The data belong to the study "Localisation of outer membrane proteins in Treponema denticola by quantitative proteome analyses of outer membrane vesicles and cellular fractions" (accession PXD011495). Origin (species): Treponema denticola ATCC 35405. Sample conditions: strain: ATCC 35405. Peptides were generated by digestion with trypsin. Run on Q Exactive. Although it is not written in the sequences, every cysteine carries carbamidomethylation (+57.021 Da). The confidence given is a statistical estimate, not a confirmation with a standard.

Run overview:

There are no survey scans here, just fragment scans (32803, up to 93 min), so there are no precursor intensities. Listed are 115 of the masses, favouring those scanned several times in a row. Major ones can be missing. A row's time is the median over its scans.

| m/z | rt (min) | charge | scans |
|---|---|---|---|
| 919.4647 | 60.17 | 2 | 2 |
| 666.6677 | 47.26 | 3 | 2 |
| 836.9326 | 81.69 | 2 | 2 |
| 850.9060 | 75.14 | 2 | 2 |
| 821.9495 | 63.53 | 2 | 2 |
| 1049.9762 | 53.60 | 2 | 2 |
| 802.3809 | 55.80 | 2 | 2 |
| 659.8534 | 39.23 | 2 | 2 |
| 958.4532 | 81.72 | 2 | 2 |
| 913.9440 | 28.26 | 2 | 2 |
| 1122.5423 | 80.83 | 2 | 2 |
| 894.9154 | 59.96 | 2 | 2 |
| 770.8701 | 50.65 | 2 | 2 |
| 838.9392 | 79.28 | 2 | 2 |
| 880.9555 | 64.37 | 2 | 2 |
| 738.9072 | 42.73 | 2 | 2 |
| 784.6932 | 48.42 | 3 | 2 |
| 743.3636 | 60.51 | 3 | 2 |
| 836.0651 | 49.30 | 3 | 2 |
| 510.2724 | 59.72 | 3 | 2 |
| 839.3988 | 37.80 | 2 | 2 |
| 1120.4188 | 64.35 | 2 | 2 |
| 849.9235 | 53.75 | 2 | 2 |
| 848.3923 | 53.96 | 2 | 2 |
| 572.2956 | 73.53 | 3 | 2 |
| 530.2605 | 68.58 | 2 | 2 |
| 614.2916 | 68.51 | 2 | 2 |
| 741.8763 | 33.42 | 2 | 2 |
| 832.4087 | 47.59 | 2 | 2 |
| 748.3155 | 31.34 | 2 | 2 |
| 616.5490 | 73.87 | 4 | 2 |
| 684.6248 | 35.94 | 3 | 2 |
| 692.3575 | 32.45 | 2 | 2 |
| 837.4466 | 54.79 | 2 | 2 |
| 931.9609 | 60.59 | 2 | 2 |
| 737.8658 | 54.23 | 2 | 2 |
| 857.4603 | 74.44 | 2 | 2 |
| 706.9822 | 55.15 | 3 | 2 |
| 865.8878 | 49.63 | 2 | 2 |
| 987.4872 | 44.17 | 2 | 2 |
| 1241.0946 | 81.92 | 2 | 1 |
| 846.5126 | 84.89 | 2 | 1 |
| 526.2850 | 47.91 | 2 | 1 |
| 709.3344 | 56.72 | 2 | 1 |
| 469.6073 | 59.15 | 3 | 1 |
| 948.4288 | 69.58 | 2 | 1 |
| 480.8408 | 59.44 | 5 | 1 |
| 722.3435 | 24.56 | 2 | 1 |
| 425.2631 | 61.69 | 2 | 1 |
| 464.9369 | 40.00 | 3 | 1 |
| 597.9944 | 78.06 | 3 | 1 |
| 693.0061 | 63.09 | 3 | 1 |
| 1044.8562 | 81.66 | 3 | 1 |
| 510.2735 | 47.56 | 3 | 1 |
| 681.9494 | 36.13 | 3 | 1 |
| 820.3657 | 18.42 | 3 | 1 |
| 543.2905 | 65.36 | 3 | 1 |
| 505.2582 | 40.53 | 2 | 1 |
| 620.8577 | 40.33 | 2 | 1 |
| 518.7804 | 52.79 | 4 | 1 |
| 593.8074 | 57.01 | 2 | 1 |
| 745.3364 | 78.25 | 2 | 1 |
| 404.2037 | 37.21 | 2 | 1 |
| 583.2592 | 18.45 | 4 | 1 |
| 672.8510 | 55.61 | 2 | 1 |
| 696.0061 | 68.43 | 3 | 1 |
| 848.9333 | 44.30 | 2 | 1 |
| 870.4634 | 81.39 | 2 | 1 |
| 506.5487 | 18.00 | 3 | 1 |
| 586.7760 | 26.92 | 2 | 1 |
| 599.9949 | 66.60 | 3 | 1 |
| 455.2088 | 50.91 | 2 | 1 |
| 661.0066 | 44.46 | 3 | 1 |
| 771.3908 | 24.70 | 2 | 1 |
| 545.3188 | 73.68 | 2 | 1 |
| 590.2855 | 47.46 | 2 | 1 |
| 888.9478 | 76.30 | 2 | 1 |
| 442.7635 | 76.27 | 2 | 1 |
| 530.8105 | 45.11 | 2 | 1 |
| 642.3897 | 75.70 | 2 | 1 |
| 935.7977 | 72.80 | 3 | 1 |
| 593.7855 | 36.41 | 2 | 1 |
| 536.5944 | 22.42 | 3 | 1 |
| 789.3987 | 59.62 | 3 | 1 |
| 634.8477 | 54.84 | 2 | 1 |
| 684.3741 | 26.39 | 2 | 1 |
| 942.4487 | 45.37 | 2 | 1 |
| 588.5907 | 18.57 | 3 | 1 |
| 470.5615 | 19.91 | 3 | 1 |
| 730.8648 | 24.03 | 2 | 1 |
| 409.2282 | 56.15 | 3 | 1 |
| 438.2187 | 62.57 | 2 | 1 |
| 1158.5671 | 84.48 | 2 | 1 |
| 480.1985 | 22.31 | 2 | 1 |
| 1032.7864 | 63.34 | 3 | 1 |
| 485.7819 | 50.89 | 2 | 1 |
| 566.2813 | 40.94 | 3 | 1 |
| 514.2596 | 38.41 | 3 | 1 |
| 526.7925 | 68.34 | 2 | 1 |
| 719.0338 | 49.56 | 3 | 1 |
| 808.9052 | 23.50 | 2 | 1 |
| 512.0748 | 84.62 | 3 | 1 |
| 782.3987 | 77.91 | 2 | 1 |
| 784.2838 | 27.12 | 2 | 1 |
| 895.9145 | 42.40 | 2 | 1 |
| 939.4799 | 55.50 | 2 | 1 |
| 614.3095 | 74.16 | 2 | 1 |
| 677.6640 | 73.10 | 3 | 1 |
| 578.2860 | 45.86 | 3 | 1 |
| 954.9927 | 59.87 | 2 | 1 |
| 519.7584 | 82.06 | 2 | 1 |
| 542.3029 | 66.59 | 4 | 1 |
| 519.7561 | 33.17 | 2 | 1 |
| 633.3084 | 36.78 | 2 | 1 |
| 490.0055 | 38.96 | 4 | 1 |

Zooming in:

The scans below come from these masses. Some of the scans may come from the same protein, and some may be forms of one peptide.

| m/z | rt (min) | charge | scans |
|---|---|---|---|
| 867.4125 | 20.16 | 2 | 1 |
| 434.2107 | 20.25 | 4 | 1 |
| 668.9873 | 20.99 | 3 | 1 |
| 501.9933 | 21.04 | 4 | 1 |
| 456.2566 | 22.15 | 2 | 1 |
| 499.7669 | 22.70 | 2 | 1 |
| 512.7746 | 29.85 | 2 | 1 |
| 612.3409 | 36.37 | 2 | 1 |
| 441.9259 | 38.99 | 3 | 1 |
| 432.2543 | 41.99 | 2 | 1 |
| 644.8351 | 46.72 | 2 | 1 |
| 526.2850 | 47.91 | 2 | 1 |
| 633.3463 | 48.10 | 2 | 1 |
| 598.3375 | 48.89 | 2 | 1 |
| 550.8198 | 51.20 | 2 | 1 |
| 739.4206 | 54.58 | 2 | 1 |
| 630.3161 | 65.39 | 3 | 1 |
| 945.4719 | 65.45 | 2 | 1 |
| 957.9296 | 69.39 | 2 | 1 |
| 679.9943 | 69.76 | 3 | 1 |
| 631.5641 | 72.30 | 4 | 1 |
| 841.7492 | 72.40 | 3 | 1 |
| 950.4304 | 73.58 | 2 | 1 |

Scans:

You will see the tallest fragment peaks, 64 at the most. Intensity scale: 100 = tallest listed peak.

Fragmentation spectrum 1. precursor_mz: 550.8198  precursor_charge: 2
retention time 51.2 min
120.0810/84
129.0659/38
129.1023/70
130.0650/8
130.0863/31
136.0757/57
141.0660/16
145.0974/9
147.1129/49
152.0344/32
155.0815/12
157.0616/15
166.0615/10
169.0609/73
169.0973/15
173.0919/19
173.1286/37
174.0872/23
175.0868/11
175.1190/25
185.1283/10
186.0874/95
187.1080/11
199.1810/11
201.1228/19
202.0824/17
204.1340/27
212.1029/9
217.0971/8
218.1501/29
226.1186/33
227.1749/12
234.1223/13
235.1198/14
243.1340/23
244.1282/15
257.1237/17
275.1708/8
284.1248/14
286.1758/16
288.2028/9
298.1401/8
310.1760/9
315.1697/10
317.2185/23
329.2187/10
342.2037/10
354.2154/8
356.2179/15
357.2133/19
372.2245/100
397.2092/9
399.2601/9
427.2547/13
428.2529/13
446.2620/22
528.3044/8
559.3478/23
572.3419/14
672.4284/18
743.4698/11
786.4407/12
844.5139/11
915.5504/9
Matched peaks: [(147.1129, "y1+ +K"), (218.1501, "y2+ +A"), (317.2185, "y3+ +V"), (446.2620, "y4+ +E"), (559.3478, "y5+ +I"), (672.4284, "y6+ +L"), (743.4698, "y7+ +A"), (844.5139, "y8+ +T"), (915.5504, "y9+ +A"), (186.0874, "b2+ +GQ"), (257.1237, "b3+ +A"), (129.1023, "y1-H2O+"), (130.0863, "y1-NH3+"), (201.1228, "y2-NH3+"), (428.2529, "y4-H2O+"), (169.0609, "b2-NH3+"), (226.1186, "int. ATA-H2O"), (244.1282, "int. ATA"), (286.1758, "int. TAL"), (342.2037, "int. IEV"), (356.2179, "int. LIE"), (357.2133, "int. ATAL"), (399.2601, "int. TALI"), (427.2547, "int. ALIE")]
Call: GQATALIEVAK
Assignment confidence: secure
From: Inosine-5'-monophosphate dehydrogenase (guaB, Q73JB0)
Likely co-fragmented peptide: NSLDVSLPAGK/2 at m/z 550.80, with b2+ 202.0824, y2+ 204.1340, y3+ 275.1708, y4+ 372.2245, y6+ 572.3419, y8+ 786.4407

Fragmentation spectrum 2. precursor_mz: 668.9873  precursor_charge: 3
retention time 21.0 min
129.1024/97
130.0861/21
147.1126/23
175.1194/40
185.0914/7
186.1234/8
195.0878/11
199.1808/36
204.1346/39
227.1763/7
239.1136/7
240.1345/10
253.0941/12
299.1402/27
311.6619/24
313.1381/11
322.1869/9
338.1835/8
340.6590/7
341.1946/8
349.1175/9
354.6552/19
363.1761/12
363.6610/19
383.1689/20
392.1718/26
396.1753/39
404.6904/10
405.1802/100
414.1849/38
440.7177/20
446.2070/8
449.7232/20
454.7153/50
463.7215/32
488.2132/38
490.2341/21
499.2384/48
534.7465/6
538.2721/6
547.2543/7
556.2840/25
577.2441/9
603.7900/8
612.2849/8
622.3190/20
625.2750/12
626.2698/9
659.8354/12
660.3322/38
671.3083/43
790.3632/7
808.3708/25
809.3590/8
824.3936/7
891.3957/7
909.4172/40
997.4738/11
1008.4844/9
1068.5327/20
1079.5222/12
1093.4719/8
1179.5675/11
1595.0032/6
Matched peaks: [(147.1126, "y1+ +K"), (204.1346, "y2+ +G"), (341.1946, "y3+ +H"), (556.2840, "y6+ +GTG"), (671.3083, "y7+ +D"), (808.3708, "y8+ +H"), (404.6904, "y8++"), (909.4172, "y9+ +T"), (1008.4844, "y10+ +V"), (1079.5222, "y11+ +A"), (488.2132, "b4+"), (625.2750, "b5+ +H"), (313.1381, "b5++"), (363.6610, "b6++ +T"), (414.1849, "b7++ +T"), (463.7215, "b8++ +V"), (997.4738, "b9+ +A"), (499.2384, "b9++"), (129.1024, "y1-H2O+"), (130.0861, "y1-NH3+"), (186.1234, "y2-H2O+"), (538.2721, "y6-H2O+"), (790.3632, "y8-H2O+"), (396.1753, "y8-NH3++"), (891.3957, "y9-H2O+"), (446.2070, "y9-H2O++"), (354.6552, "b6-H2O++"), (809.3590, "b7-H2O+"), (405.1802, "b7-H2O++"), (454.7153, "b8-H2O++"), (490.2341, "b9-H2O++"), (1179.5675, "b11-H2O+"), (195.0878, "int. GH"), (239.1136, "int. HT"), (253.0941, "int. DH"), (338.1835, "int. VTH")]
Call: DRTDHTTVAVTHDGTGHGK
Assignment confidence: secure
From: Inosine-5'-monophosphate dehydrogenase (guaB, Q73JB0)

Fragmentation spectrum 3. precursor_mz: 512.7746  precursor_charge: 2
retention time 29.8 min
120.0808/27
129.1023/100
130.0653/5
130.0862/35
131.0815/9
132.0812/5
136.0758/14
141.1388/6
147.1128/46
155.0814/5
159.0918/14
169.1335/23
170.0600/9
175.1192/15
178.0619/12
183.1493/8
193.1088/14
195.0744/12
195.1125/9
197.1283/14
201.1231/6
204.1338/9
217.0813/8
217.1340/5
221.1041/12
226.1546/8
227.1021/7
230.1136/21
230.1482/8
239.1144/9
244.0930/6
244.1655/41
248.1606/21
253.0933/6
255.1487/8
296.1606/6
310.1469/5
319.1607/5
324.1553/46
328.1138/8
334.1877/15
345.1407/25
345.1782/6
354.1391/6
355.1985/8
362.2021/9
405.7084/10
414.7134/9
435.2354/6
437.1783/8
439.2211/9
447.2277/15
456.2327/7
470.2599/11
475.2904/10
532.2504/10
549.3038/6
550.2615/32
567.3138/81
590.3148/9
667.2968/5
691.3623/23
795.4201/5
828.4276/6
Matched peaks: [(147.1128, "y1+ +K"), (248.1606, "y2+ +T"), (362.2021, "y3+ +N"), (475.2904, "y4+ +L"), (590.3148, "y5+ +D"), (691.3623, "y6+ +T"), (828.4276, "y7+ +H"), (414.7134, "y7++"), (197.1283, "b2+ +(+26)-IG"), (334.1877, "b3+ +H"), (435.2354, "b4+ +T"), (550.2615, "b5+ +D"), (129.1023, "y1-H2O+"), (130.0862, "y1-NH3+"), (230.1482, "y2-H2O+"), (345.1782, "y3-NH3+"), (405.7084, "y7-H2O++"), (532.2504, "b5-H2O+"), (169.1335, "a2+"), (354.1391, "int. HTD")]
Call: (+26)-IGHTDLNTK
Assignment confidence: probable
From: Inosine-5'-monophosphate dehydrogenase (guaB, Q73JB0)

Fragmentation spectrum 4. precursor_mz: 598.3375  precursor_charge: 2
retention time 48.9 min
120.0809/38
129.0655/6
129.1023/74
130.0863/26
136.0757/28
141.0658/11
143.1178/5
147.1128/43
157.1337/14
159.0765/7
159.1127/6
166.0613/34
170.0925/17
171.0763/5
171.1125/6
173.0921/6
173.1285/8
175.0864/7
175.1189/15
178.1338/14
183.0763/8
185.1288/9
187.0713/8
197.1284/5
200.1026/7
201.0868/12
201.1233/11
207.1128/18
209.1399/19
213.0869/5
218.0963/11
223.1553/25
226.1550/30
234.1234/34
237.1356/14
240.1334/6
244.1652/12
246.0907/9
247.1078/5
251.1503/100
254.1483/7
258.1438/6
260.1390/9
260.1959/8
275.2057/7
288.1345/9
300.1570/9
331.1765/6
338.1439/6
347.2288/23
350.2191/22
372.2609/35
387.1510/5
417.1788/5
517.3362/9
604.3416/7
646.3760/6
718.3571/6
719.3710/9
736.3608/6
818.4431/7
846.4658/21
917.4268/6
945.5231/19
Matched peaks: [(147.1128, "y1+ +K"), (260.1959, "y2+ +L"), (347.2288, "y3+ +S"), (517.3362, "y5+ +GI"), (646.3760, "y6+ +E"), (846.4658, "y8+ +AE"), (945.5231, "y9+ +V"), (251.1503, "b2+ +LH"), (350.2191, "b3+ +V"), (736.3608, "b7+"), (129.1023, "y1-H2O+"), (130.0863, "y1-NH3+"), (718.3571, "b7-H2O+"), (223.1553, "a2+"), (240.1334, "int. GIS-H2O"), (258.1438, "int. GIS"), (300.1570, "int. VAE"), (387.1510, "int. AEEG")]
Call: LHVAEEGISLK
Assignment confidence: secure
From: Inosine-5'-monophosphate dehydrogenase (guaB, Q73JB0)

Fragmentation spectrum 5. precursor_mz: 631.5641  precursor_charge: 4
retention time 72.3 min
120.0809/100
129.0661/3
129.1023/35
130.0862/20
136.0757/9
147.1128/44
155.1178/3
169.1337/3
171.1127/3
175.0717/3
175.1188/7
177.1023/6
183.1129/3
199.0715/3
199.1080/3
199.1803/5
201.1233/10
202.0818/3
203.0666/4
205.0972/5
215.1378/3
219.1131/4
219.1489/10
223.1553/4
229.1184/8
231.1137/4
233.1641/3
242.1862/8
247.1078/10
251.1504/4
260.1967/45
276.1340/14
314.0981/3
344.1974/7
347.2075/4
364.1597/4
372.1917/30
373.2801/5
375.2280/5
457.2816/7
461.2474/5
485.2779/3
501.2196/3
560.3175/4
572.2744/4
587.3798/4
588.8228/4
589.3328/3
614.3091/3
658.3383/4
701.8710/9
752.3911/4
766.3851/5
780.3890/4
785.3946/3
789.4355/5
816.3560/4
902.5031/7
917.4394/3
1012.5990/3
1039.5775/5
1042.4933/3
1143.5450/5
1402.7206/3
Matched peaks: [(147.1128, "y1+ +K"), (260.1967, "y2+ +L"), (375.2280, "y3+ +D"), (587.3798, "y5+ +VL"), (789.4355, "y7+ +SD"), (1039.5775, "y9+ +HL"), (588.8228, "y10++ +H"), (1402.7206, "y12+ +PE"), (701.8710, "y12++"), (752.3911, "y13++ +T"), (129.0661, "b2+ +AG"), (276.1340, "b3+ +F"), (129.1023, "y1-H2O+"), (130.0862, "y1-NH3+"), (242.1862, "y2-H2O+"), (171.1127, "int. TP-CO"), (175.0717, "int. SD-CO"), (177.1023, "int. GF-CO"), (183.1129, "int. LS-H2O"), (199.1080, "int. TP"), (201.1233, "int. LS"), (202.0818, "int. SN"), (203.0666, "int. SD"), (205.0972, "int. GF"), (215.1378, "int. LT"), (223.1553, "int. HL-CO"), (229.1184, "int. VE"), (251.1504, "int. HL"), (364.1597, "int. PEH"), (501.2196, "int. PEHH"), (614.3091, "int. PEHHL"), (120.0809, "imm(F)")]
Call: AGFVESDSNLTPEHHLSDVLDLK
Assignment confidence: secure
From: Inosine-5'-monophosphate dehydrogenase (guaB, Q73JB0)

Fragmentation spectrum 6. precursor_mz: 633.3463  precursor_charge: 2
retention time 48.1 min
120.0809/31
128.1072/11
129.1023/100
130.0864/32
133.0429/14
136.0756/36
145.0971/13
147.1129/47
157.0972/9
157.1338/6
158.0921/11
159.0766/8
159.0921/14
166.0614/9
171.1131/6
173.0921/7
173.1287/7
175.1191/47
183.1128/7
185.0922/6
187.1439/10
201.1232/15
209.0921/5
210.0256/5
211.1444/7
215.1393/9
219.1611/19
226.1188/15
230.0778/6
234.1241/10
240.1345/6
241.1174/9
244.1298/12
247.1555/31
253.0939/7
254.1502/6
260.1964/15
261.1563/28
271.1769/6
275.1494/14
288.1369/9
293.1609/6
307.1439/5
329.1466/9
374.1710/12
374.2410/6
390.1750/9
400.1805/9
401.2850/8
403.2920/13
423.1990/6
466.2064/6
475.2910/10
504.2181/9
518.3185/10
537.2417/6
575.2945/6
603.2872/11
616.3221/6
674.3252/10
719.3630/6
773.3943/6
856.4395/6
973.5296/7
Matched peaks: [(147.1129, "y1+ +K"), (261.1563, "y2+ +N"), (374.2410, "y3+ +L"), (475.2910, "y4+ +T"), (973.5296, "y9+"), (293.1609, "b2+ +(ac)-LH"), (129.1023, "y1-H2O+"), (130.0864, "y1-NH3+"), (244.1298, "y2-NH3+"), (275.1494, "b2-H2O+"), (390.1750, "b3-H2O+"), (504.2181, "b4-H2O+"), (603.2872, "b5-H2O+"), (674.3252, "b6-H2O+"), (773.3943, "b7-H2O+"), (128.1072, "a1+"), (329.1466, "int. DNV"), (400.1805, "int. DNVA"), (466.2064, "int. HDNV")]
Call: (ac)-LHDNVAVTLNK
Assignment confidence: probable
From: Inosine-5'-monophosphate dehydrogenase (guaB, Q73JB0)

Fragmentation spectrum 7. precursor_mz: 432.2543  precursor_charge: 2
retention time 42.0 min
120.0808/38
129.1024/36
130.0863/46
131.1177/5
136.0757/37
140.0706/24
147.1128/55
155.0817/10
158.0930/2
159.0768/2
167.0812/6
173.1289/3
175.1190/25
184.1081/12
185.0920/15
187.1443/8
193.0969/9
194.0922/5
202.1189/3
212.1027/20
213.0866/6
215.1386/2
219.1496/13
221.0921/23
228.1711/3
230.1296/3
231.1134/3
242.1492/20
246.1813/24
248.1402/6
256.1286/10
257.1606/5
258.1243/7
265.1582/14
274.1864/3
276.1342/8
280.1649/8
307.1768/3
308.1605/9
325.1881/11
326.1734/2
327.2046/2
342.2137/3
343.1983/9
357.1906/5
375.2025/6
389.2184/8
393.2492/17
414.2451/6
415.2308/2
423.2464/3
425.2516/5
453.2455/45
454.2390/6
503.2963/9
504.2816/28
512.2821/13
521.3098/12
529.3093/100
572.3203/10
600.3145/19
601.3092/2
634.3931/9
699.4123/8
Matched peaks: [(147.1128, "y1+ +K"), (246.1813, "y2+ +V"), (393.2492, "y3+ +F"), (521.3098, "y4+ +Q"), (634.3931, "y5+ +I"), (343.1983, "b3+ +QTI"), (129.1024, "y1-H2O+"), (130.0863, "y1-NH3+"), (228.1711, "y2-H2O+"), (503.2963, "y4-H2O+"), (504.2816, "y4-NH3+"), (212.1027, "b2-H2O+"), (213.0866, "b2-NH3+"), (325.1881, "b3-H2O+"), (326.1734, "b3-NH3+"), (453.2455, "b4-H2O+"), (600.3145, "b5-H2O+"), (202.1189, "a2+"), (423.2464, "precursor-H2O++"), (187.1443, "int. TI-CO"), (215.1386, "int. TI"), (242.1492, "int. IQ"), (248.1402, "int. QF-CO"), (276.1342, "int. QF"), (375.2025, "int. QFV"), (389.2184, "int. IQF"), (120.0808, "imm(F)")]
Call: QTIQFVK
Assignment confidence: secure
From: Inosine-5'-monophosphate dehydrogenase (guaB, Q73JB0)

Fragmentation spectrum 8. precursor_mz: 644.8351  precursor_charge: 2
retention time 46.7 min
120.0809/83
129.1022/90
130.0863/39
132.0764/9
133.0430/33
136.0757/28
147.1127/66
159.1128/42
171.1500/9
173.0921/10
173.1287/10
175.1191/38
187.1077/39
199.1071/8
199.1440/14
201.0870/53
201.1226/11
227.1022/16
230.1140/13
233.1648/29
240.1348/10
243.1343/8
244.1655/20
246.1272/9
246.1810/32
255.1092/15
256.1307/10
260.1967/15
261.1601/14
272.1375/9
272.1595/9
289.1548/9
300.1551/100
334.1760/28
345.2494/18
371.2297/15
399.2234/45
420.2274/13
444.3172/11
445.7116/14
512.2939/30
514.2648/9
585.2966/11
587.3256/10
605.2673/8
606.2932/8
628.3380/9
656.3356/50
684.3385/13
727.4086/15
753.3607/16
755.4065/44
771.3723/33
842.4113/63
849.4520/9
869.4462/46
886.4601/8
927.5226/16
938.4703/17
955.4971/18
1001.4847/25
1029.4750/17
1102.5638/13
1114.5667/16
Matched peaks: [(147.1127, "y1+ +K"), (260.1967, "y2+ +L"), (420.2274, "y3+ +C"), (587.3256, "y10++"), (272.1375, "b2+ +DR"), (514.2648, "b4+ +IE"), (585.2966, "b5+ +A"), (656.3356, "b6+ +A"), (755.4065, "b7+ +V"), (869.4462, "b8+ +N"), (1029.4750, "b9+ +C"), (129.1022, "y1-H2O+"), (130.0863, "y1-NH3+"), (886.4601, "y8-H2O+"), (255.1092, "b2-NH3+"), (628.3380, "a6+"), (727.4086, "a7+"), (1001.4847, "a9+"), (133.0430, "imm(C(cam))")]
Call: DRIEAAVNCLK
Assignment confidence: secure
From: SanA protein, putative (TDE_2333, Q73K87)

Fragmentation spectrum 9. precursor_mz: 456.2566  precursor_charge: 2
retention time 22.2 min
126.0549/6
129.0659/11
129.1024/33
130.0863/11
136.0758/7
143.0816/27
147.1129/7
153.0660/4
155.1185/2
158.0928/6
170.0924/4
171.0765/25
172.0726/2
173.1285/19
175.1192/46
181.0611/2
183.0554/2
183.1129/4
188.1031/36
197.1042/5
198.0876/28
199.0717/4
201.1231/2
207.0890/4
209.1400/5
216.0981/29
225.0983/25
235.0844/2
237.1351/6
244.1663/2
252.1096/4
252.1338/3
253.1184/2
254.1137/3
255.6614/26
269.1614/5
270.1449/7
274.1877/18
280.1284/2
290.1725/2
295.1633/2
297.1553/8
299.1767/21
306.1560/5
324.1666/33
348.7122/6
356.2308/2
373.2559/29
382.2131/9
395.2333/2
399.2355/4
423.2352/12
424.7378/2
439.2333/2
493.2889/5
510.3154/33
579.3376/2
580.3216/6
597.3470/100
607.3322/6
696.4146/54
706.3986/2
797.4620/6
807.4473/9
Matched peaks: [(175.1192, "y1+ +R"), (274.1877, "y2+ +V"), (373.2559, "y3+ +V"), (510.3154, "y4+ +H"), (255.6614, "y4++"), (597.3470, "y5+ +S"), (299.1767, "y5++"), (696.4146, "y6+ +V"), (348.7122, "y6++"), (797.4620, "y7+ +T"), (399.2355, "y7++"), (216.0981, "b2+ +NT"), (158.0928, "y1-NH3+"), (356.2308, "y3-NH3+"), (493.2889, "y4-NH3+"), (579.3376, "y5-H2O+"), (580.3216, "y5-NH3+"), (290.1725, "y5-H2O++"), (198.0876, "b2-H2O+"), (199.0717, "b2-NH3+"), (297.1553, "b3-H2O+"), (188.1031, "a2+"), (173.1285, "int. TV-CO"), (183.1129, "int. TV-H2O"), (197.1042, "int. SH-CO"), (201.1231, "int. TV"), (207.0890, "int. SH-H2O"), (209.1400, "int. HV-CO"), (225.0983, "int. SH"), (237.1351, "int. HV"), (306.1560, "int. VSH-H2O"), (324.1666, "int. VSH"), (423.2352, "int. VSHV")]
Call: NTVSHVVR
Assignment confidence: secure
From: SanA protein, putative (TDE_2333, Q73K87)

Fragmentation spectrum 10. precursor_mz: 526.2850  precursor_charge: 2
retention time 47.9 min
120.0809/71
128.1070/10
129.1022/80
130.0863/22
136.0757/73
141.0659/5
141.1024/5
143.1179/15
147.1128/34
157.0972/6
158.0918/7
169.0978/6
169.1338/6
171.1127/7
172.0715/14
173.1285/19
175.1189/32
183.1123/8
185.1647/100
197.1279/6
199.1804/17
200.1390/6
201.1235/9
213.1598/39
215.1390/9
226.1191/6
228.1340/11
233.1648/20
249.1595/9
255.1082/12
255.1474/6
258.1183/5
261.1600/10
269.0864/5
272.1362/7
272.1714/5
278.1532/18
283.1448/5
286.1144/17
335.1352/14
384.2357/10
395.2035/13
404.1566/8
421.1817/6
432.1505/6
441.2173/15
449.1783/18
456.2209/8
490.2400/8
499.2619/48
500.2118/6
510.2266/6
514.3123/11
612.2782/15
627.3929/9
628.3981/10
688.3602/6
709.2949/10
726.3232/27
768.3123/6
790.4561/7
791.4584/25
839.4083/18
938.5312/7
Matched peaks: [(147.1128, "y1+ +K"), (278.1532, "y2+ +M"), (441.2173, "y3+ +Y"), (612.2782, "y5+ +GN"), (726.3232, "y6+ +N"), (839.4083, "y7+ +I"), (213.1598, "b2+ +VL"), (129.1022, "y1-H2O+"), (130.0863, "y1-NH3+"), (709.2949, "y6-NH3+"), (185.1647, "a2+"), (286.1144, "int. NGN"), (335.1352, "int. GNY"), (449.1783, "int. NGNY"), (136.0757, "imm(Y)")]
Call: VLINGNYMK
Assignment confidence: secure
From: Inosine-5'-monophosphate dehydrogenase (guaB, Q73JB0)

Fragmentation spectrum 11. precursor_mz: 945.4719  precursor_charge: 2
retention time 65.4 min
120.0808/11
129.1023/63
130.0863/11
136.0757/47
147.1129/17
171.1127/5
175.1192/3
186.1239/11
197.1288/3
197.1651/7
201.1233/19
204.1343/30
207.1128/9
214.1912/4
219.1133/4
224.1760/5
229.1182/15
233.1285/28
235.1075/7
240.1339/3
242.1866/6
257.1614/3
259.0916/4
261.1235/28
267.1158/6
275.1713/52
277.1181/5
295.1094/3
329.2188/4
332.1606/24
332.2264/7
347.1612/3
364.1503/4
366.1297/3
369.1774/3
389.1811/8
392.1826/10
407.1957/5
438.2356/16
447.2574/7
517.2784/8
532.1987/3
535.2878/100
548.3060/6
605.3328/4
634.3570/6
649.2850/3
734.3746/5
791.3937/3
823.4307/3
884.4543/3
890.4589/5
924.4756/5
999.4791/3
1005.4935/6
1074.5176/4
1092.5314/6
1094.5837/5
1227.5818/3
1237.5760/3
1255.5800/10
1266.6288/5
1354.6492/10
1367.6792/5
Matched peaks: [(147.1129, "y1+ +K"), (204.1343, "y2+ +G"), (275.1713, "y3+ +A"), (438.2356, "y4+ +Y"), (535.2878, "y5+ +P"), (634.3570, "y6+ +V"), (884.4543, "y8+ +SY"), (999.4791, "y9+ +D"), (242.1866, "b2+ +KL"), (329.2188, "b3+ +S"), (605.3328, "b5+ +FE"), (734.3746, "b6+ +E"), (791.3937, "b7+ +G"), (890.4589, "b8+ +V"), (1005.4935, "b9+ +D"), (1092.5314, "b10+ +S"), (1255.5800, "b11+ +Y"), (1354.6492, "b12+ +V"), (129.1023, "y1-H2O+"), (130.0863, "y1-NH3+"), (186.1239, "y2-H2O+"), (257.1614, "y3-H2O+"), (224.1760, "b2-H2O+"), (1074.5176, "b10-H2O+"), (1237.5760, "b11-H2O+"), (214.1912, "a2+"), (197.1288, "int. VP"), (201.1233, "int. LS"), (207.1128, "int. SF-CO"), (233.1285, "int. PY-CO"), (235.1075, "int. SF"), (259.0916, "int. EE"), (261.1235, "int. PY"), (277.1181, "int. FE"), (332.1606, "int. PYA"), (364.1503, "int. SFE"), (366.1297, "int. DSY"), (389.1811, "int. PYAG"), (120.0808, "imm(F)"), (136.0757, "imm(Y)")]
Call: KLSFEEGVDSYVPYAGK as its M+1 isotope
Assignment confidence: secure
From: Inosine-5'-monophosphate dehydrogenase (guaB, Q73JB0)

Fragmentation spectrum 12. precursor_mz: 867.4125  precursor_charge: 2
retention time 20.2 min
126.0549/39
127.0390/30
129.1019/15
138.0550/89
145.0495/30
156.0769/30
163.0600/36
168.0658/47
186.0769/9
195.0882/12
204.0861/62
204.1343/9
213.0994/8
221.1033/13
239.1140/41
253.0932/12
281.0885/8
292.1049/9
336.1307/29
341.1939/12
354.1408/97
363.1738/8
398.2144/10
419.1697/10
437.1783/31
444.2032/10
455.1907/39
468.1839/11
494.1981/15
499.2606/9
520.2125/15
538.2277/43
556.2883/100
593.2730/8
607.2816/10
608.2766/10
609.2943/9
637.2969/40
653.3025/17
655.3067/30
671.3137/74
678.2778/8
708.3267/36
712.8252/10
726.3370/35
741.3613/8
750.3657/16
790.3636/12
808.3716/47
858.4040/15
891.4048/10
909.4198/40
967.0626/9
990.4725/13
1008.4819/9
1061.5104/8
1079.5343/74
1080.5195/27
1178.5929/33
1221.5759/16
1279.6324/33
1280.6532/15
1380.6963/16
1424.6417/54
Compared with scan 2, the neutral mass is about 271.13 Da lighter. Shared peaks include scan 2's y2+, y3+, y6+, y7+, y8+, y9+, y10+ and y11+. Shifted by that mass: that scan's b5+ to 354.1408 (b3+ here), b9+ to 726.3370 (b7+ here).
Matched peaks: [(204.1343, "y2+ +GK"), (341.1939, "y3+ +H"), (398.2144, "y4+ +G"), (499.2606, "y5+ +T"), (556.2883, "y6+ +G"), (671.3137, "y7+ +D"), (808.3716, "y8+ +H"), (909.4198, "y9+ +T"), (1008.4819, "y10+ +V"), (1079.5343, "y11+ +A"), (1178.5929, "y12+ +V"), (1279.6324, "y13+ +T"), (1380.6963, "y14+ +T"), (354.1408, "b3+ +TDH"), (455.1907, "b4+ +T"), (655.3067, "b6+ +TV"), (726.3370, "b7+ +A"), (129.1019, "y1-H2O+"), (653.3025, "y7-H2O+"), (790.3636, "y8-H2O+"), (891.4048, "y9-H2O+"), (990.4725, "y10-H2O+"), (1061.5104, "y11-H2O+"), (750.3657, "y15-H2O++"), (336.1307, "b3-H2O+"), (437.1783, "b4-H2O+"), (538.2277, "b5-H2O+"), (637.2969, "b6-H2O+"), (708.3267, "b7-H2O+"), (858.4040, "precursor-H2O++"), (195.0882, "int. GH"), (221.1033, "int. HT-H2O"), (239.1140, "int. HT"), (253.0932, "int. DH")]
Call: TDHTTVAVTHDGTGHGK
Assignment confidence: secure
From: Inosine-5'-monophosphate dehydrogenase (guaB, Q73JB0)

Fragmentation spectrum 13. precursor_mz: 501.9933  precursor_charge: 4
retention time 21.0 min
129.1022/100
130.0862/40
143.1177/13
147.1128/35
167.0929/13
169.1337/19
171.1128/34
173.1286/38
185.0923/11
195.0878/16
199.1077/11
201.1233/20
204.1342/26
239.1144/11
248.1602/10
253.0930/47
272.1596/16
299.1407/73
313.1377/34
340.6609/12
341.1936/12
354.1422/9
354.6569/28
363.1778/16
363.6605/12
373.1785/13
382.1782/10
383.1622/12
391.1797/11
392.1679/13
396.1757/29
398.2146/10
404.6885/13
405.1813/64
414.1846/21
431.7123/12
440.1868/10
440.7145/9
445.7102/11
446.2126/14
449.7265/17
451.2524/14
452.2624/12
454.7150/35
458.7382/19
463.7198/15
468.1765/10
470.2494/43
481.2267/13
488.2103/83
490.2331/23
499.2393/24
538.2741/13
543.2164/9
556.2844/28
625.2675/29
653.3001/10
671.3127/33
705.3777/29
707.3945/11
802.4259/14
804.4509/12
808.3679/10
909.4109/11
Same neutral mass as scan 2, in a different charge state and at about the same time. Shared peaks include that scan's y1+, y2+, y3+, y6+, y7+, y8+, y8++ and y9+.
Matched peaks: [(147.1128, "y1+ +K"), (204.1342, "y2+ +G"), (341.1936, "y3+ +H"), (398.2146, "y4+ +G"), (167.0929, "y5+++ +T"), (556.2844, "y6+ +G"), (671.3127, "y7+ +D"), (808.3679, "y8+ +H"), (404.6885, "y8++"), (909.4109, "y9+ +T"), (373.1785, "b3+ +DRT"), (488.2103, "b4+ +D"), (625.2675, "b5+ +H"), (313.1377, "b5++"), (363.6605, "b6++ +T"), (414.1846, "b7++ +T"), (463.7198, "b8++ +V"), (499.2393, "b9++ +A"), (129.1022, "y1-H2O+"), (130.0862, "y1-NH3+"), (538.2741, "y6-H2O+"), (653.3001, "y7-H2O+"), (396.1757, "y8-NH3++"), (446.2126, "y9-H2O++"), (354.6569, "b6-H2O++"), (405.1813, "b7-H2O++"), (454.7150, "b8-H2O++"), (490.2331, "b9-H2O++"), (143.1177, "int. VA-CO"), (171.1128, "int. VA"), (173.1286, "int. TV-CO"), (195.0878, "int. GH"), (201.1233, "int. TV"), (239.1144, "int. HT"), (253.0930, "int. DH"), (272.1596, "int. TVA"), (354.1422, "int. TDH")]
Call: DRTDHTTVAVTHDGTGHGK
Assignment confidence: secure
From: Inosine-5'-monophosphate dehydrogenase (guaB, Q73JB0)

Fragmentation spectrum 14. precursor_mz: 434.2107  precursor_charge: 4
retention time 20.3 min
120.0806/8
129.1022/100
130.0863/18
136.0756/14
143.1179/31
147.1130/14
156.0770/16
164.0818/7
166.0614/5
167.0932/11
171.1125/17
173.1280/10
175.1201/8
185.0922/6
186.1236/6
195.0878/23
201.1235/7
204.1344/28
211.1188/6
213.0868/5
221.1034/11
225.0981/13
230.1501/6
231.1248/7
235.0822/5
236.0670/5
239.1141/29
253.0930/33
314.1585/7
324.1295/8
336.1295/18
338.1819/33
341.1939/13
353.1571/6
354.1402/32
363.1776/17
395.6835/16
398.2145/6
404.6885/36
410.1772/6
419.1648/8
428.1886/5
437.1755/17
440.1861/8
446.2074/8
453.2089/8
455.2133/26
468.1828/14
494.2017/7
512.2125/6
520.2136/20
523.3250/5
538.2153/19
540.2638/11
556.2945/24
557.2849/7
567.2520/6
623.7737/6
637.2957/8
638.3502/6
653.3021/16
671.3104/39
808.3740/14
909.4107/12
The same neutral mass as scan 12, at another charge and at about the same time. Recurring here: scan 12's b3+, y2+, y3+, y4+, y7+, y8+ and y9+.
Matched peaks: [(147.1130, "y1+ +K"), (204.1344, "y2+ +G"), (341.1939, "y3+ +H"), (398.2145, "y4+ +G"), (167.0932, "y5+++ +T"), (671.3104, "y7+ +DG"), (808.3740, "y8+ +H"), (404.6885, "y8++"), (909.4107, "y9+ +T"), (455.2133, "y9++"), (540.2638, "y11++ +AV"), (354.1402, "b3+ +TDH"), (446.2074, "b13+++"), (129.1022, "y1-H2O+"), (130.0863, "y1-NH3+"), (186.1236, "y2-H2O+"), (653.3021, "y7-H2O+"), (395.6835, "y8-H2O++"), (336.1295, "b3-H2O+"), (437.1755, "b4-H2O+"), (637.2957, "b6-H2O+"), (143.1179, "int. VA-CO"), (171.1125, "int. VA"), (173.1280, "int. TV-CO"), (195.0878, "int. GH"), (201.1235, "int. TV"), (211.1188, "int. HT-CO"), (221.1034, "int. HT-H2O"), (225.0981, "int. DH-CO"), (239.1141, "int. HT"), (253.0930, "int. DH"), (338.1819, "int. VTH"), (353.1571, "int. GTGH"), (453.2089, "int. VTHD")]
Call: TDHTTVAVTHDGTGHGK
Assignment confidence: secure
From: Inosine-5'-monophosphate dehydrogenase (guaB, Q73JB0)

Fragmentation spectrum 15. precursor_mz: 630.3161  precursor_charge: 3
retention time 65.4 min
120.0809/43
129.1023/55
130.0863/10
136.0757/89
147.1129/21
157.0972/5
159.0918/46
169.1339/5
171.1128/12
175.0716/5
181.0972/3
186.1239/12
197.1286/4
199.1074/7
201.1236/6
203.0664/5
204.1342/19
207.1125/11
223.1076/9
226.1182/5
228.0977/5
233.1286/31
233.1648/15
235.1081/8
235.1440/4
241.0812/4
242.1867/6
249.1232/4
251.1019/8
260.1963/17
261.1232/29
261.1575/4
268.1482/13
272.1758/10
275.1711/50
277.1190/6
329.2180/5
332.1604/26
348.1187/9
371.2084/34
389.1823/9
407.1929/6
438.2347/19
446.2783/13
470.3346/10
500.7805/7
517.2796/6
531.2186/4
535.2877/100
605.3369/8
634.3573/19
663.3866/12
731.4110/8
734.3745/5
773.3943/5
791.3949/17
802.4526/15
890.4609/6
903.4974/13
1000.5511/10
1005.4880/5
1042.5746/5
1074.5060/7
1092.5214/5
Matched peaks: [(147.1129, "y1+ +K"), (204.1342, "y2+ +G"), (275.1711, "y3+ +A"), (438.2347, "y4+ +Y"), (535.2877, "y5+ +P"), (268.1482, "y5++"), (634.3573, "y6+ +V"), (242.1867, "b2+ +KL"), (329.2180, "b3+ +S"), (734.3745, "b6+ +FEE"), (791.3949, "b7+ +G"), (890.4609, "b8+ +V"), (1005.4880, "b9+ +D"), (1092.5214, "b10+ +S"), (129.1023, "y1-H2O+"), (130.0863, "y1-NH3+"), (186.1239, "y2-H2O+"), (1074.5060, "b10-H2O+"), (157.0972, "int. GV"), (169.1339, "int. VP-CO"), (175.0716, "int. DS-CO"), (197.1286, "int. VP"), (201.1236, "int. LS"), (203.0664, "int. DS"), (207.1125, "int. SF-CO"), (223.1076, "int. SY-CO"), (233.1286, "int. PY-CO"), (235.1081, "int. SF"), (249.1232, "int. FE-CO"), (251.1019, "int. SY"), (261.1232, "int. PY"), (277.1190, "int. FE"), (332.1604, "int. PYA"), (389.1823, "int. PYAG"), (120.0809, "imm(F)"), (136.0757, "imm(Y)")]
Call: KLSFEEGVDSYVPYAGK
Assignment confidence: secure
From: Inosine-5'-monophosphate dehydrogenase (guaB, Q73JB0)

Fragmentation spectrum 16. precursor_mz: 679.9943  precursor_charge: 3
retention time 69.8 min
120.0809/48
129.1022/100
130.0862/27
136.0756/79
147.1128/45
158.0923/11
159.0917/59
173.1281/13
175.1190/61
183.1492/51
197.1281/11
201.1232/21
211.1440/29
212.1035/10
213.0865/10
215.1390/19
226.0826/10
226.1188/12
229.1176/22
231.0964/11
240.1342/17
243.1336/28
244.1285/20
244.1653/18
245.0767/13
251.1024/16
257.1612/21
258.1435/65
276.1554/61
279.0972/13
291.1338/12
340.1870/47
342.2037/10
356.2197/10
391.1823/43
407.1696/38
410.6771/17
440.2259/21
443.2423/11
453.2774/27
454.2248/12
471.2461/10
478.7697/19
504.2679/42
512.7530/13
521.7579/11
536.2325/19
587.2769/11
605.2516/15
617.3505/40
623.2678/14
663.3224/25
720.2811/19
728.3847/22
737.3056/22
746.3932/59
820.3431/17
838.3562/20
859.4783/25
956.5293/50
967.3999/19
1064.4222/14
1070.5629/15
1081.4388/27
Matched peaks: [(147.1128, "y1+ +K"), (276.1554, "y2+ +E"), (391.1823, "y3+ +D"), (504.2679, "y4+ +L"), (617.3505, "y5+ +L"), (746.3932, "y6+ +E"), (859.4783, "y7+ +L"), (956.5293, "y8+ +P"), (478.7697, "y8++"), (1070.5629, "y9+ +N"), (244.1285, "b2+ +KD"), (536.2325, "b4+ +YE"), (623.2678, "b5+ +S"), (737.3056, "b6+ +N"), (838.3562, "b7+ +T"), (967.3999, "b8+ +E"), (1081.4388, "b9+ +N"), (129.1022, "y1-H2O+"), (130.0862, "y1-NH3+"), (258.1435, "y2-H2O+"), (728.3847, "y6-H2O+"), (226.1188, "b2-H2O+"), (605.2516, "b5-H2O+"), (720.2811, "b6-NH3+"), (820.3431, "b7-H2O+"), (410.6771, "b7-H2O++"), (1064.4222, "b9-NH3+"), (183.1492, "int. PL-CO"), (201.1232, "int. LD-CO"), (211.1440, "int. PL"), (212.1035, "int. NP"), (213.0865, "int. TE-H2O"), (215.1390, "int. LE-CO"), (229.1176, "int. LD"), (231.0964, "int. TE"), (243.1336, "int. LE"), (245.0767, "int. DE"), (251.1024, "int. DY-CO"), (279.0972, "int. DY"), (340.1870, "int. PLE"), (342.2037, "int. LLD"), (356.2197, "int. LEL"), (471.2461, "int. ELLD"), (136.0756, "imm(Y)")]
Call: KDYESNTENPLELLDEK as its M+1 isotope
Assignment confidence: secure
From: Inosine-5'-monophosphate dehydrogenase (guaB, Q73JB0)

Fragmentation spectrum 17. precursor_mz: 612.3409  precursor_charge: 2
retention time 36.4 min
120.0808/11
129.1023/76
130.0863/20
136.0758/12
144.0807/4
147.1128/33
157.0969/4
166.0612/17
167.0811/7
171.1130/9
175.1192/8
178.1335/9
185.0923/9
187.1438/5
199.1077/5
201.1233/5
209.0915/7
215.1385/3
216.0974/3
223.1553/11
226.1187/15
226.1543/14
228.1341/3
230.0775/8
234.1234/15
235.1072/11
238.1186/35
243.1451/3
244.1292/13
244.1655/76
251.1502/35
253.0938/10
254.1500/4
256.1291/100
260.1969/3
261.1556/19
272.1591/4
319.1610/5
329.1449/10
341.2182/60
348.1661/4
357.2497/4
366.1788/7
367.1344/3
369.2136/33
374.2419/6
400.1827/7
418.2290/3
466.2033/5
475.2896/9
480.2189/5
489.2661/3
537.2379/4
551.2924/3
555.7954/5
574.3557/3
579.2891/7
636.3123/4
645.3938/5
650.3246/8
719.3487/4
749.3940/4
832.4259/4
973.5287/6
Relative to scan 6, the neutral mass is about 42.01 Da lighter. The peaks in common include that scan's y1+, y2+, y3+, y4+ and y9+. Moved by the same mass: that scan's b2+ to 251.1502.
Matched peaks: [(147.1128, "y1+ +K"), (261.1556, "y2+ +N"), (374.2419, "y3+ +L"), (475.2896, "y4+ +T"), (574.3557, "y5+ +V"), (645.3938, "y6+ +A"), (973.5287, "y9+ +DNV"), (555.7954, "y10++ +H"), (251.1502, "b2+ +LH"), (366.1788, "b3+ +D"), (480.2189, "b4+ +N"), (579.2891, "b5+ +V"), (650.3246, "b6+ +A"), (749.3940, "b7+ +V"), (129.1023, "y1-H2O+"), (130.0863, "y1-NH3+"), (243.1451, "y2-H2O+"), (244.1292, "y2-NH3+"), (348.1661, "b3-H2O+"), (832.4259, "b8-H2O+"), (223.1553, "a2+"), (551.2924, "a5+"), (254.1500, "int. AVT-H2O"), (272.1591, "int. AVT"), (329.1449, "int. DNV"), (367.1344, "int. HDN"), (400.1827, "int. DNVA"), (466.2033, "int. HDNV")]
Call: LHDNVAVTLNK
Assignment confidence: secure
From: Inosine-5'-monophosphate dehydrogenase (guaB, Q73JB0)

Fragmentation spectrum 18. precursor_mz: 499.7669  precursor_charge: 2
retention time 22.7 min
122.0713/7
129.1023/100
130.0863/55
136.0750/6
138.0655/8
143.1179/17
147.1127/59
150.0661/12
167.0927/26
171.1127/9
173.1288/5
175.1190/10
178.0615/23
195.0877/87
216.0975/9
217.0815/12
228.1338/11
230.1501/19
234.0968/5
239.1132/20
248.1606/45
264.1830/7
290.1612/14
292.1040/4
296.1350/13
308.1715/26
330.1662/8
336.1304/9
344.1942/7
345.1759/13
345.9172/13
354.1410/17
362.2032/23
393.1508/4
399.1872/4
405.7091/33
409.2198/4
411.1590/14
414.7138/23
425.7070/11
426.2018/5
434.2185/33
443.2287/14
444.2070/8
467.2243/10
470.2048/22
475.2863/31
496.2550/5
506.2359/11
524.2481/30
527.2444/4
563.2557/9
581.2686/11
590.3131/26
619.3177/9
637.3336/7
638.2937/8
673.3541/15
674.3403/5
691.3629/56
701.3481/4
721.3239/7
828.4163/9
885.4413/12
Against scan 3, the neutral mass is about 26.02 Da lighter. Shared peaks include that scan's y1+, y2+, y3+, y4+, y5+, y6+, y7+ and y7++. Moved by the same mass: that scan's b2+ to 171.1127, b3+ to 308.1715, b4+ to 409.2198, b5+ to 524.2481.
Matched peaks: [(147.1127, "y1+ +K"), (248.1606, "y2+ +T"), (362.2032, "y3+ +N"), (475.2863, "y4+ +L"), (590.3131, "y5+ +D"), (691.3629, "y6+ +T"), (828.4163, "y7+ +H"), (414.7138, "y7++"), (885.4413, "y8+ +G"), (443.2287, "y8++"), (171.1127, "b2+ +IG"), (308.1715, "b3+ +H"), (409.2198, "b4+ +T"), (524.2481, "b5+ +D"), (637.3336, "b6+ +L"), (129.1023, "y1-H2O+"), (130.0863, "y1-NH3+"), (230.1501, "y2-H2O+"), (344.1942, "y3-H2O+"), (345.1759, "y3-NH3+"), (673.3541, "y6-H2O+"), (674.3403, "y6-NH3+"), (405.7091, "y7-H2O++"), (434.2185, "y8-H2O++"), (290.1612, "b3-H2O+"), (506.2359, "b5-H2O+"), (619.3177, "b6-H2O+"), (143.1179, "a2+"), (496.2550, "a5+"), (167.0927, "int. GH-CO"), (195.0877, "int. GH"), (216.0975, "int. NT"), (217.0815, "int. TD"), (228.1338, "int. LN"), (239.1132, "int. HT"), (296.1350, "int. GHT"), (330.1662, "int. TDL"), (336.1304, "int. HTD-H2O"), (354.1410, "int. HTD"), (411.1590, "int. GHTD"), (444.2070, "int. TDLN"), (467.2243, "int. HTDL")]
Call: IGHTDLNTK
Assignment confidence: secure
From: Inosine-5'-monophosphate dehydrogenase (guaB, Q73JB0)

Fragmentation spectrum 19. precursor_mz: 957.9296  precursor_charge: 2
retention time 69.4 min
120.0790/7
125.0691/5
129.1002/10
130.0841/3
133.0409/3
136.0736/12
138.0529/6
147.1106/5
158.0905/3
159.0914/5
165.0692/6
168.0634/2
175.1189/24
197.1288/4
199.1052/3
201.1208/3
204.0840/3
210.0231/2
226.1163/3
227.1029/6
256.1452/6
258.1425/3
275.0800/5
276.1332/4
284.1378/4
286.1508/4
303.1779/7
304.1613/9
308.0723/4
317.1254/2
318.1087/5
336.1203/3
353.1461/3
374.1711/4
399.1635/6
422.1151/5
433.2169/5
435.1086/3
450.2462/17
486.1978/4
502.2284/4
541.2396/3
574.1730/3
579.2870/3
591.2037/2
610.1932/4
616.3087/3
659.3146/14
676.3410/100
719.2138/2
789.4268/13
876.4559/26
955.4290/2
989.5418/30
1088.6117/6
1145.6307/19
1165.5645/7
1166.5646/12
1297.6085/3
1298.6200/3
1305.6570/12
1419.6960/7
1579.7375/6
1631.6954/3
Matched peaks: [(175.1189, "y1+ +R"), (303.1779, "y2+ +Q"), (450.2462, "y3+ +F"), (579.2870, "y4+ +E"), (676.3410, "y5+ +P"), (789.4268, "y6+ +I"), (876.4559, "y7+ +S"), (989.5418, "y8+ +L"), (1088.6117, "y9+ +V"), (1145.6307, "y10+ +G"), (1305.6570, "y11+ +C"), (1419.6960, "y12+ +N"), (1579.7375, "y13+ +C"), (336.1203, "b3+ +STM(ox)"), (610.1932, "b5+ +CN"), (158.0905, "y1-NH3+"), (286.1508, "y2-NH3+"), (433.2169, "y3-NH3+"), (659.3146, "y5-NH3+"), (318.1087, "b3-H2O+"), (227.1029, "int. PE"), (275.0800, "int. CN"), (276.1332, "int. FQ"), (308.0723, "int. M(ox)C"), (317.1254, "int. CGV"), (374.1711, "int. PEF"), (422.1151, "int. M(ox)CN"), (435.1086, "int. CNC"), (502.2284, "int. PEFQ"), (120.0790, "imm(F)")]
Call: STM(ox)CNCGVLSIPEFQR
Assignment confidence: secure
From: Inosine-5'-monophosphate dehydrogenase (guaB, Q73JB0)

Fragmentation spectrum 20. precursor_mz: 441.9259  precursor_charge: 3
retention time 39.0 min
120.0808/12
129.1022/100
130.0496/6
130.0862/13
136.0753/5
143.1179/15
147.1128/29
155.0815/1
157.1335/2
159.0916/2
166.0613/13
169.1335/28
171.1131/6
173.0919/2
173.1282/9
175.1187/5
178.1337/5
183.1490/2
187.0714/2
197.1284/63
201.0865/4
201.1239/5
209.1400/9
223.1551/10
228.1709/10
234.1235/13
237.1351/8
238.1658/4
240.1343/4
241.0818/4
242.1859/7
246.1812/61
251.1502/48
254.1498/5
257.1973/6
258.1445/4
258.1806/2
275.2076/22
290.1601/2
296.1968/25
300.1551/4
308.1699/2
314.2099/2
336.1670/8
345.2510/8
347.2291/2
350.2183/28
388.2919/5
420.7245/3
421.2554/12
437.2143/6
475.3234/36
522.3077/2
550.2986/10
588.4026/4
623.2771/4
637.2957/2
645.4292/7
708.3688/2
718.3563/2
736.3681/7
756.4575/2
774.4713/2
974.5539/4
Relative to scan 4, the neutral mass is about 128.10 Da heavier. Shared peaks include that scan's b2+, b3+, b7+ and y1+. Moved by the same mass: that scan's y2+ to 388.2919 (y3+ here), y3+ to 475.3234 (y4+ here), y5+ to 645.4292 (y6+ here), y6+ to 774.4713 (y7+ here), y8+ to 974.5539 (y9+ here).
Matched peaks: [(147.1128, "y1+ +K"), (275.2076, "y2+ +K"), (388.2919, "y3+ +L"), (475.3234, "y4+ +S"), (238.1658, "y4++"), (588.4026, "y5+ +I"), (645.4292, "y6+ +G"), (774.4713, "y7+ +E"), (974.5539, "y9+ +AE"), (251.1502, "b2+ +LH"), (350.2183, "b3+ +V"), (421.2554, "b4+ +A"), (550.2986, "b5+ +E"), (736.3681, "b7+ +EG"), (129.1022, "y1-H2O+"), (130.0862, "y1-NH3+"), (257.1973, "y2-H2O+"), (258.1806, "y2-NH3+"), (314.2099, "y6-H2O++"), (756.4575, "y7-H2O+"), (718.3563, "b7-H2O+"), (223.1551, "a2+"), (708.3688, "a7+"), (240.1343, "int. GIS-H2O"), (258.1445, "int. GIS"), (300.1551, "int. VAE"), (308.1699, "int. HVA"), (437.2143, "int. HVAE")]
Call: LHVAEEGISLKK
Assignment confidence: secure
From: Inosine-5'-monophosphate dehydrogenase (guaB, Q73JB0)

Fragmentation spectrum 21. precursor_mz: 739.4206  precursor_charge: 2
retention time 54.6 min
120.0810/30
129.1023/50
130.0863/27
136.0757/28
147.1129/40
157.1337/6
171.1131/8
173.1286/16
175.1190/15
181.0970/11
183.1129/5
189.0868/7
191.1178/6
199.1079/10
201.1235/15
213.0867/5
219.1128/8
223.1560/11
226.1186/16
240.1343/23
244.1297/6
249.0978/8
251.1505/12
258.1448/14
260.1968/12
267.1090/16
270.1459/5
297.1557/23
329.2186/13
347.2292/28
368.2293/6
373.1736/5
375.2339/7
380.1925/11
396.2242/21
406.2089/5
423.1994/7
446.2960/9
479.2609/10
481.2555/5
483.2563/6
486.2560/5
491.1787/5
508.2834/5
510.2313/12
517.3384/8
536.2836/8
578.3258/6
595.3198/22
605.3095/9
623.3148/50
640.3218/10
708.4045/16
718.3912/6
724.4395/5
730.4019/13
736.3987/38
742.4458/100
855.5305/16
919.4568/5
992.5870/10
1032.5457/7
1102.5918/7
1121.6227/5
Matched peaks: [(147.1129, "y1+ +K"), (260.1968, "y2+ +L"), (347.2292, "y3+ +S"), (446.2960, "y4+ +V"), (517.3384, "y5+ +A"), (742.4458, "y7+ +PQ"), (855.5305, "y8+ +I"), (992.5870, "y9+ +H"), (1121.6227, "y10+ +E"), (201.1235, "b2+ +LS"), (258.1448, "b3+ +G"), (486.2560, "b5+ +VE"), (623.3148, "b6+ +H"), (736.3987, "b7+ +I"), (481.2555, "b9++ +PQ"), (1032.5457, "b10+ +A"), (129.1023, "y1-H2O+"), (130.0863, "y1-NH3+"), (329.2186, "y3-H2O+"), (724.4395, "y7-H2O+"), (183.1129, "b2-H2O+"), (240.1343, "b3-H2O+"), (605.3095, "b6-H2O+"), (718.3912, "b7-H2O+"), (173.1286, "a2+"), (595.3198, "a6+"), (708.4045, "a7+"), (171.1131, "int. AV"), (223.1560, "int. HI-CO"), (226.1186, "int. PQ"), (244.1297, "int. SGV"), (249.0978, "int. EH-H2O"), (251.1505, "int. HI"), (267.1090, "int. EH"), (297.1557, "int. PQA"), (373.1736, "int. SGVE"), (380.1925, "int. EHI"), (396.2242, "int. PQAV"), (423.1994, "int. GVEH"), (479.2609, "int. VEHI"), (483.2563, "int. PQAVS")]
Call: LSGVEHIPQAVSLK
Assignment confidence: secure
From: Inosine-5'-monophosphate dehydrogenase (guaB, Q73JB0)

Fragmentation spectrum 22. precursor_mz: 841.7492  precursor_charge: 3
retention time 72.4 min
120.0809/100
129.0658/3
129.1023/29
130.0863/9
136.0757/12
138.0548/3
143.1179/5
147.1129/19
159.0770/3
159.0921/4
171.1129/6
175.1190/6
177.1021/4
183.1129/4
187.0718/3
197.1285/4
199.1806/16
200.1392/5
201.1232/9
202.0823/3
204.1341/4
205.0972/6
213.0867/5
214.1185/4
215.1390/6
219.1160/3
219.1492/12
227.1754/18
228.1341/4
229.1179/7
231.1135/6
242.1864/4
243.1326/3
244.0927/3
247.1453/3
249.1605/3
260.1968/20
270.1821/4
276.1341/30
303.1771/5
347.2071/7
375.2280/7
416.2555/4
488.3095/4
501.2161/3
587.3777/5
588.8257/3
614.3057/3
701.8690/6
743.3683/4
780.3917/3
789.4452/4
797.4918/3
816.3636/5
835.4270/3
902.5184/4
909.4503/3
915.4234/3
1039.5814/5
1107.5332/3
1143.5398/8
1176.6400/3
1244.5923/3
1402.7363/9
Same neutral mass as scan 5, at another charge and at about the same time. The peaks in common include that scan's y2+, y3+, y5+, y7+, y9+, y10++, y12+ and y12++.
Matched peaks: [(147.1129, "y1+ +K"), (260.1968, "y2+ +L"), (375.2280, "y3+ +D"), (488.3095, "y4+ +L"), (587.3777, "y5+ +V"), (789.4452, "y7+ +SD"), (902.5184, "y8+ +L"), (1039.5814, "y9+ +H"), (1176.6400, "y10+ +H"), (588.8257, "y10++"), (1402.7363, "y12+ +PE"), (701.8690, "y12++"), (129.0658, "b2+ +AG"), (276.1341, "b3+ +F"), (129.1023, "y1-H2O+"), (130.0863, "y1-NH3+"), (242.1864, "y2-H2O+"), (177.1021, "int. GF-CO"), (183.1129, "int. LS-H2O"), (197.1285, "int. LT-H2O"), (200.1392, "int. NL-CO"), (201.1232, "int. LS"), (202.0823, "int. SN"), (205.0972, "int. GF"), (215.1390, "int. LT"), (219.1492, "int. FV-CO"), (228.1341, "int. NL"), (229.1179, "int. VE"), (247.1453, "int. FV"), (614.3057, "int. PEHHL"), (120.0809, "imm(F)")]
Call: AGFVESDSNLTPEHHLSDVLDLK
Assignment confidence: secure
From: Inosine-5'-monophosphate dehydrogenase (guaB, Q73JB0)

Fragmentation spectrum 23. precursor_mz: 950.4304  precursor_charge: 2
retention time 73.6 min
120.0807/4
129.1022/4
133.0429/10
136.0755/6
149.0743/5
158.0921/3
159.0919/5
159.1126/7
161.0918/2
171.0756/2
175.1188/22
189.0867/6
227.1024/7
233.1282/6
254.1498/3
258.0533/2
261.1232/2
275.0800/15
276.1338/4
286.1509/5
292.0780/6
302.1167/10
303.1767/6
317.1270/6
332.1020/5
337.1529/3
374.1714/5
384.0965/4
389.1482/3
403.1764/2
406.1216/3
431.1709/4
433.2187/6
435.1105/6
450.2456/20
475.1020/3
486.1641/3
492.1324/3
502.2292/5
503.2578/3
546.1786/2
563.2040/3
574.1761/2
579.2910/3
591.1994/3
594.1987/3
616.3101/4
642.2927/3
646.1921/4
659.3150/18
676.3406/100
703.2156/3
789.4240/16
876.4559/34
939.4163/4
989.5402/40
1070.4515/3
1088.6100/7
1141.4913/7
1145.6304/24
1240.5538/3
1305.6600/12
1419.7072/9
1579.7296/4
Matched peaks: [(175.1188, "y1+ +R"), (303.1767, "y2+ +Q"), (450.2456, "y3+ +F"), (579.2910, "y4+ +E"), (676.3406, "y5+ +P"), (789.4240, "y6+ +I"), (876.4559, "y7+ +S"), (989.5402, "y8+ +L"), (1088.6100, "y9+ +V"), (1145.6304, "y10+ +G"), (1305.6600, "y11+ +C"), (1419.7072, "y12+ +N"), (1579.7296, "y13+ +C"), (189.0867, "b2+ +ST"), (594.1987, "b5+ +MCN"), (158.0921, "y1-NH3+"), (286.1509, "y2-NH3+"), (433.2187, "y3-NH3+"), (659.3150, "y5-NH3+"), (171.0756, "b2-H2O+"), (302.1167, "b3-H2O+"), (161.0918, "a2+"), (227.1024, "int. PE"), (275.0800, "int. CN"), (276.1338, "int. FQ"), (292.0780, "int. MC"), (317.1270, "int. CGV"), (332.1020, "int. NCG"), (374.1714, "int. PEF"), (406.1216, "int. MCN"), (431.1709, "int. NCGV"), (435.1105, "int. CNC"), (492.1324, "int. CNCG"), (502.2292, "int. PEFQ"), (120.0807, "imm(F)"), (133.0429, "imm(C(cam))")]
Call: STMCNCGVLSIPEFQR as its M+1 isotope
Assignment confidence: secure
From: Inosine-5'-monophosphate dehydrogenase (guaB, Q73JB0)

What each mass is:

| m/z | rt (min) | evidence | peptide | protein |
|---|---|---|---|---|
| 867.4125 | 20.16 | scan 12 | TDHTTVAVTHDGTGHGK | guaB |
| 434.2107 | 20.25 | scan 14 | TDHTTVAVTHDGTGHGK | guaB |
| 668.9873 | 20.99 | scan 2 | DRTDHTTVAVTHDGTGHGK | guaB |
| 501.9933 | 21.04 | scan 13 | DRTDHTTVAVTHDGTGHGK | guaB |
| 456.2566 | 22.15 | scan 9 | NTVSHVVR | SanA protein, putative (Q73K87) |
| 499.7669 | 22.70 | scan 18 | IGHTDLNTK | guaB |
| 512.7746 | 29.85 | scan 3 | (+26)-IGHTDLNTK | guaB |
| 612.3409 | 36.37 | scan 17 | LHDNVAVTLNK | guaB |
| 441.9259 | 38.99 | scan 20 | LHVAEEGISLKK | guaB |
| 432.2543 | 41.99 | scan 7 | QTIQFVK | guaB |
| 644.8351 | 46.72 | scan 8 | DRIEAAVNCLK | SanA protein, putative (Q73K87) |
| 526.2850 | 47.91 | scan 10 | VLINGNYMK | guaB |
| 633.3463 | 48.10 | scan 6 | (ac)-LHDNVAVTLNK | guaB |
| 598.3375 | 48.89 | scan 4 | LHVAEEGISLK | guaB |
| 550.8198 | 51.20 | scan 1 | GQATALIEVAK | guaB |
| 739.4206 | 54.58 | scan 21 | LSGVEHIPQAVSLK | guaB |
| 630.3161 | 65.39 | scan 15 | KLSFEEGVDSYVPYAGK | guaB |
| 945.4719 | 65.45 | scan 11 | KLSFEEGVDSYVPYAGK as its M+1 isotope | guaB |
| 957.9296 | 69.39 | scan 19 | STM(ox)CNCGVLSIPEFQR | guaB |
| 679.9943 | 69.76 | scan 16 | KDYESNTENPLELLDEK as its M+1 isotope | guaB |
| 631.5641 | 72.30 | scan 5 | AGFVESDSNLTPEHHLSDVLDLK | guaB |
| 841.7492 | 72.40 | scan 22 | AGFVESDSNLTPEHHLSDVLDLK | guaB |
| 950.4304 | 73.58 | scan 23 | STMCNCGVLSIPEFQR as its M+1 isotope | guaB |

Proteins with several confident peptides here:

- Scans 1, 2, 3, 4, 5, 6, 7, 10, 11, 12, 13, 14, 15, 16, 17, 18, 19, 20, 21, 22 and 23: 14 peptides of Inosine-5'-monophosphate dehydrogenase (guaB, Q73JB0). These scans cover residues 21-34, 101-142, 154-162, 173-184, 213-229, 272-278, 330-340, 395-403, 426-453 and 456-471 of its 504 residues.
- Scans 8 and 9: 2 peptides of SanA protein, putative (TDE_2333, Q73K87). These scans cover residues 62-80 of its 226 residues.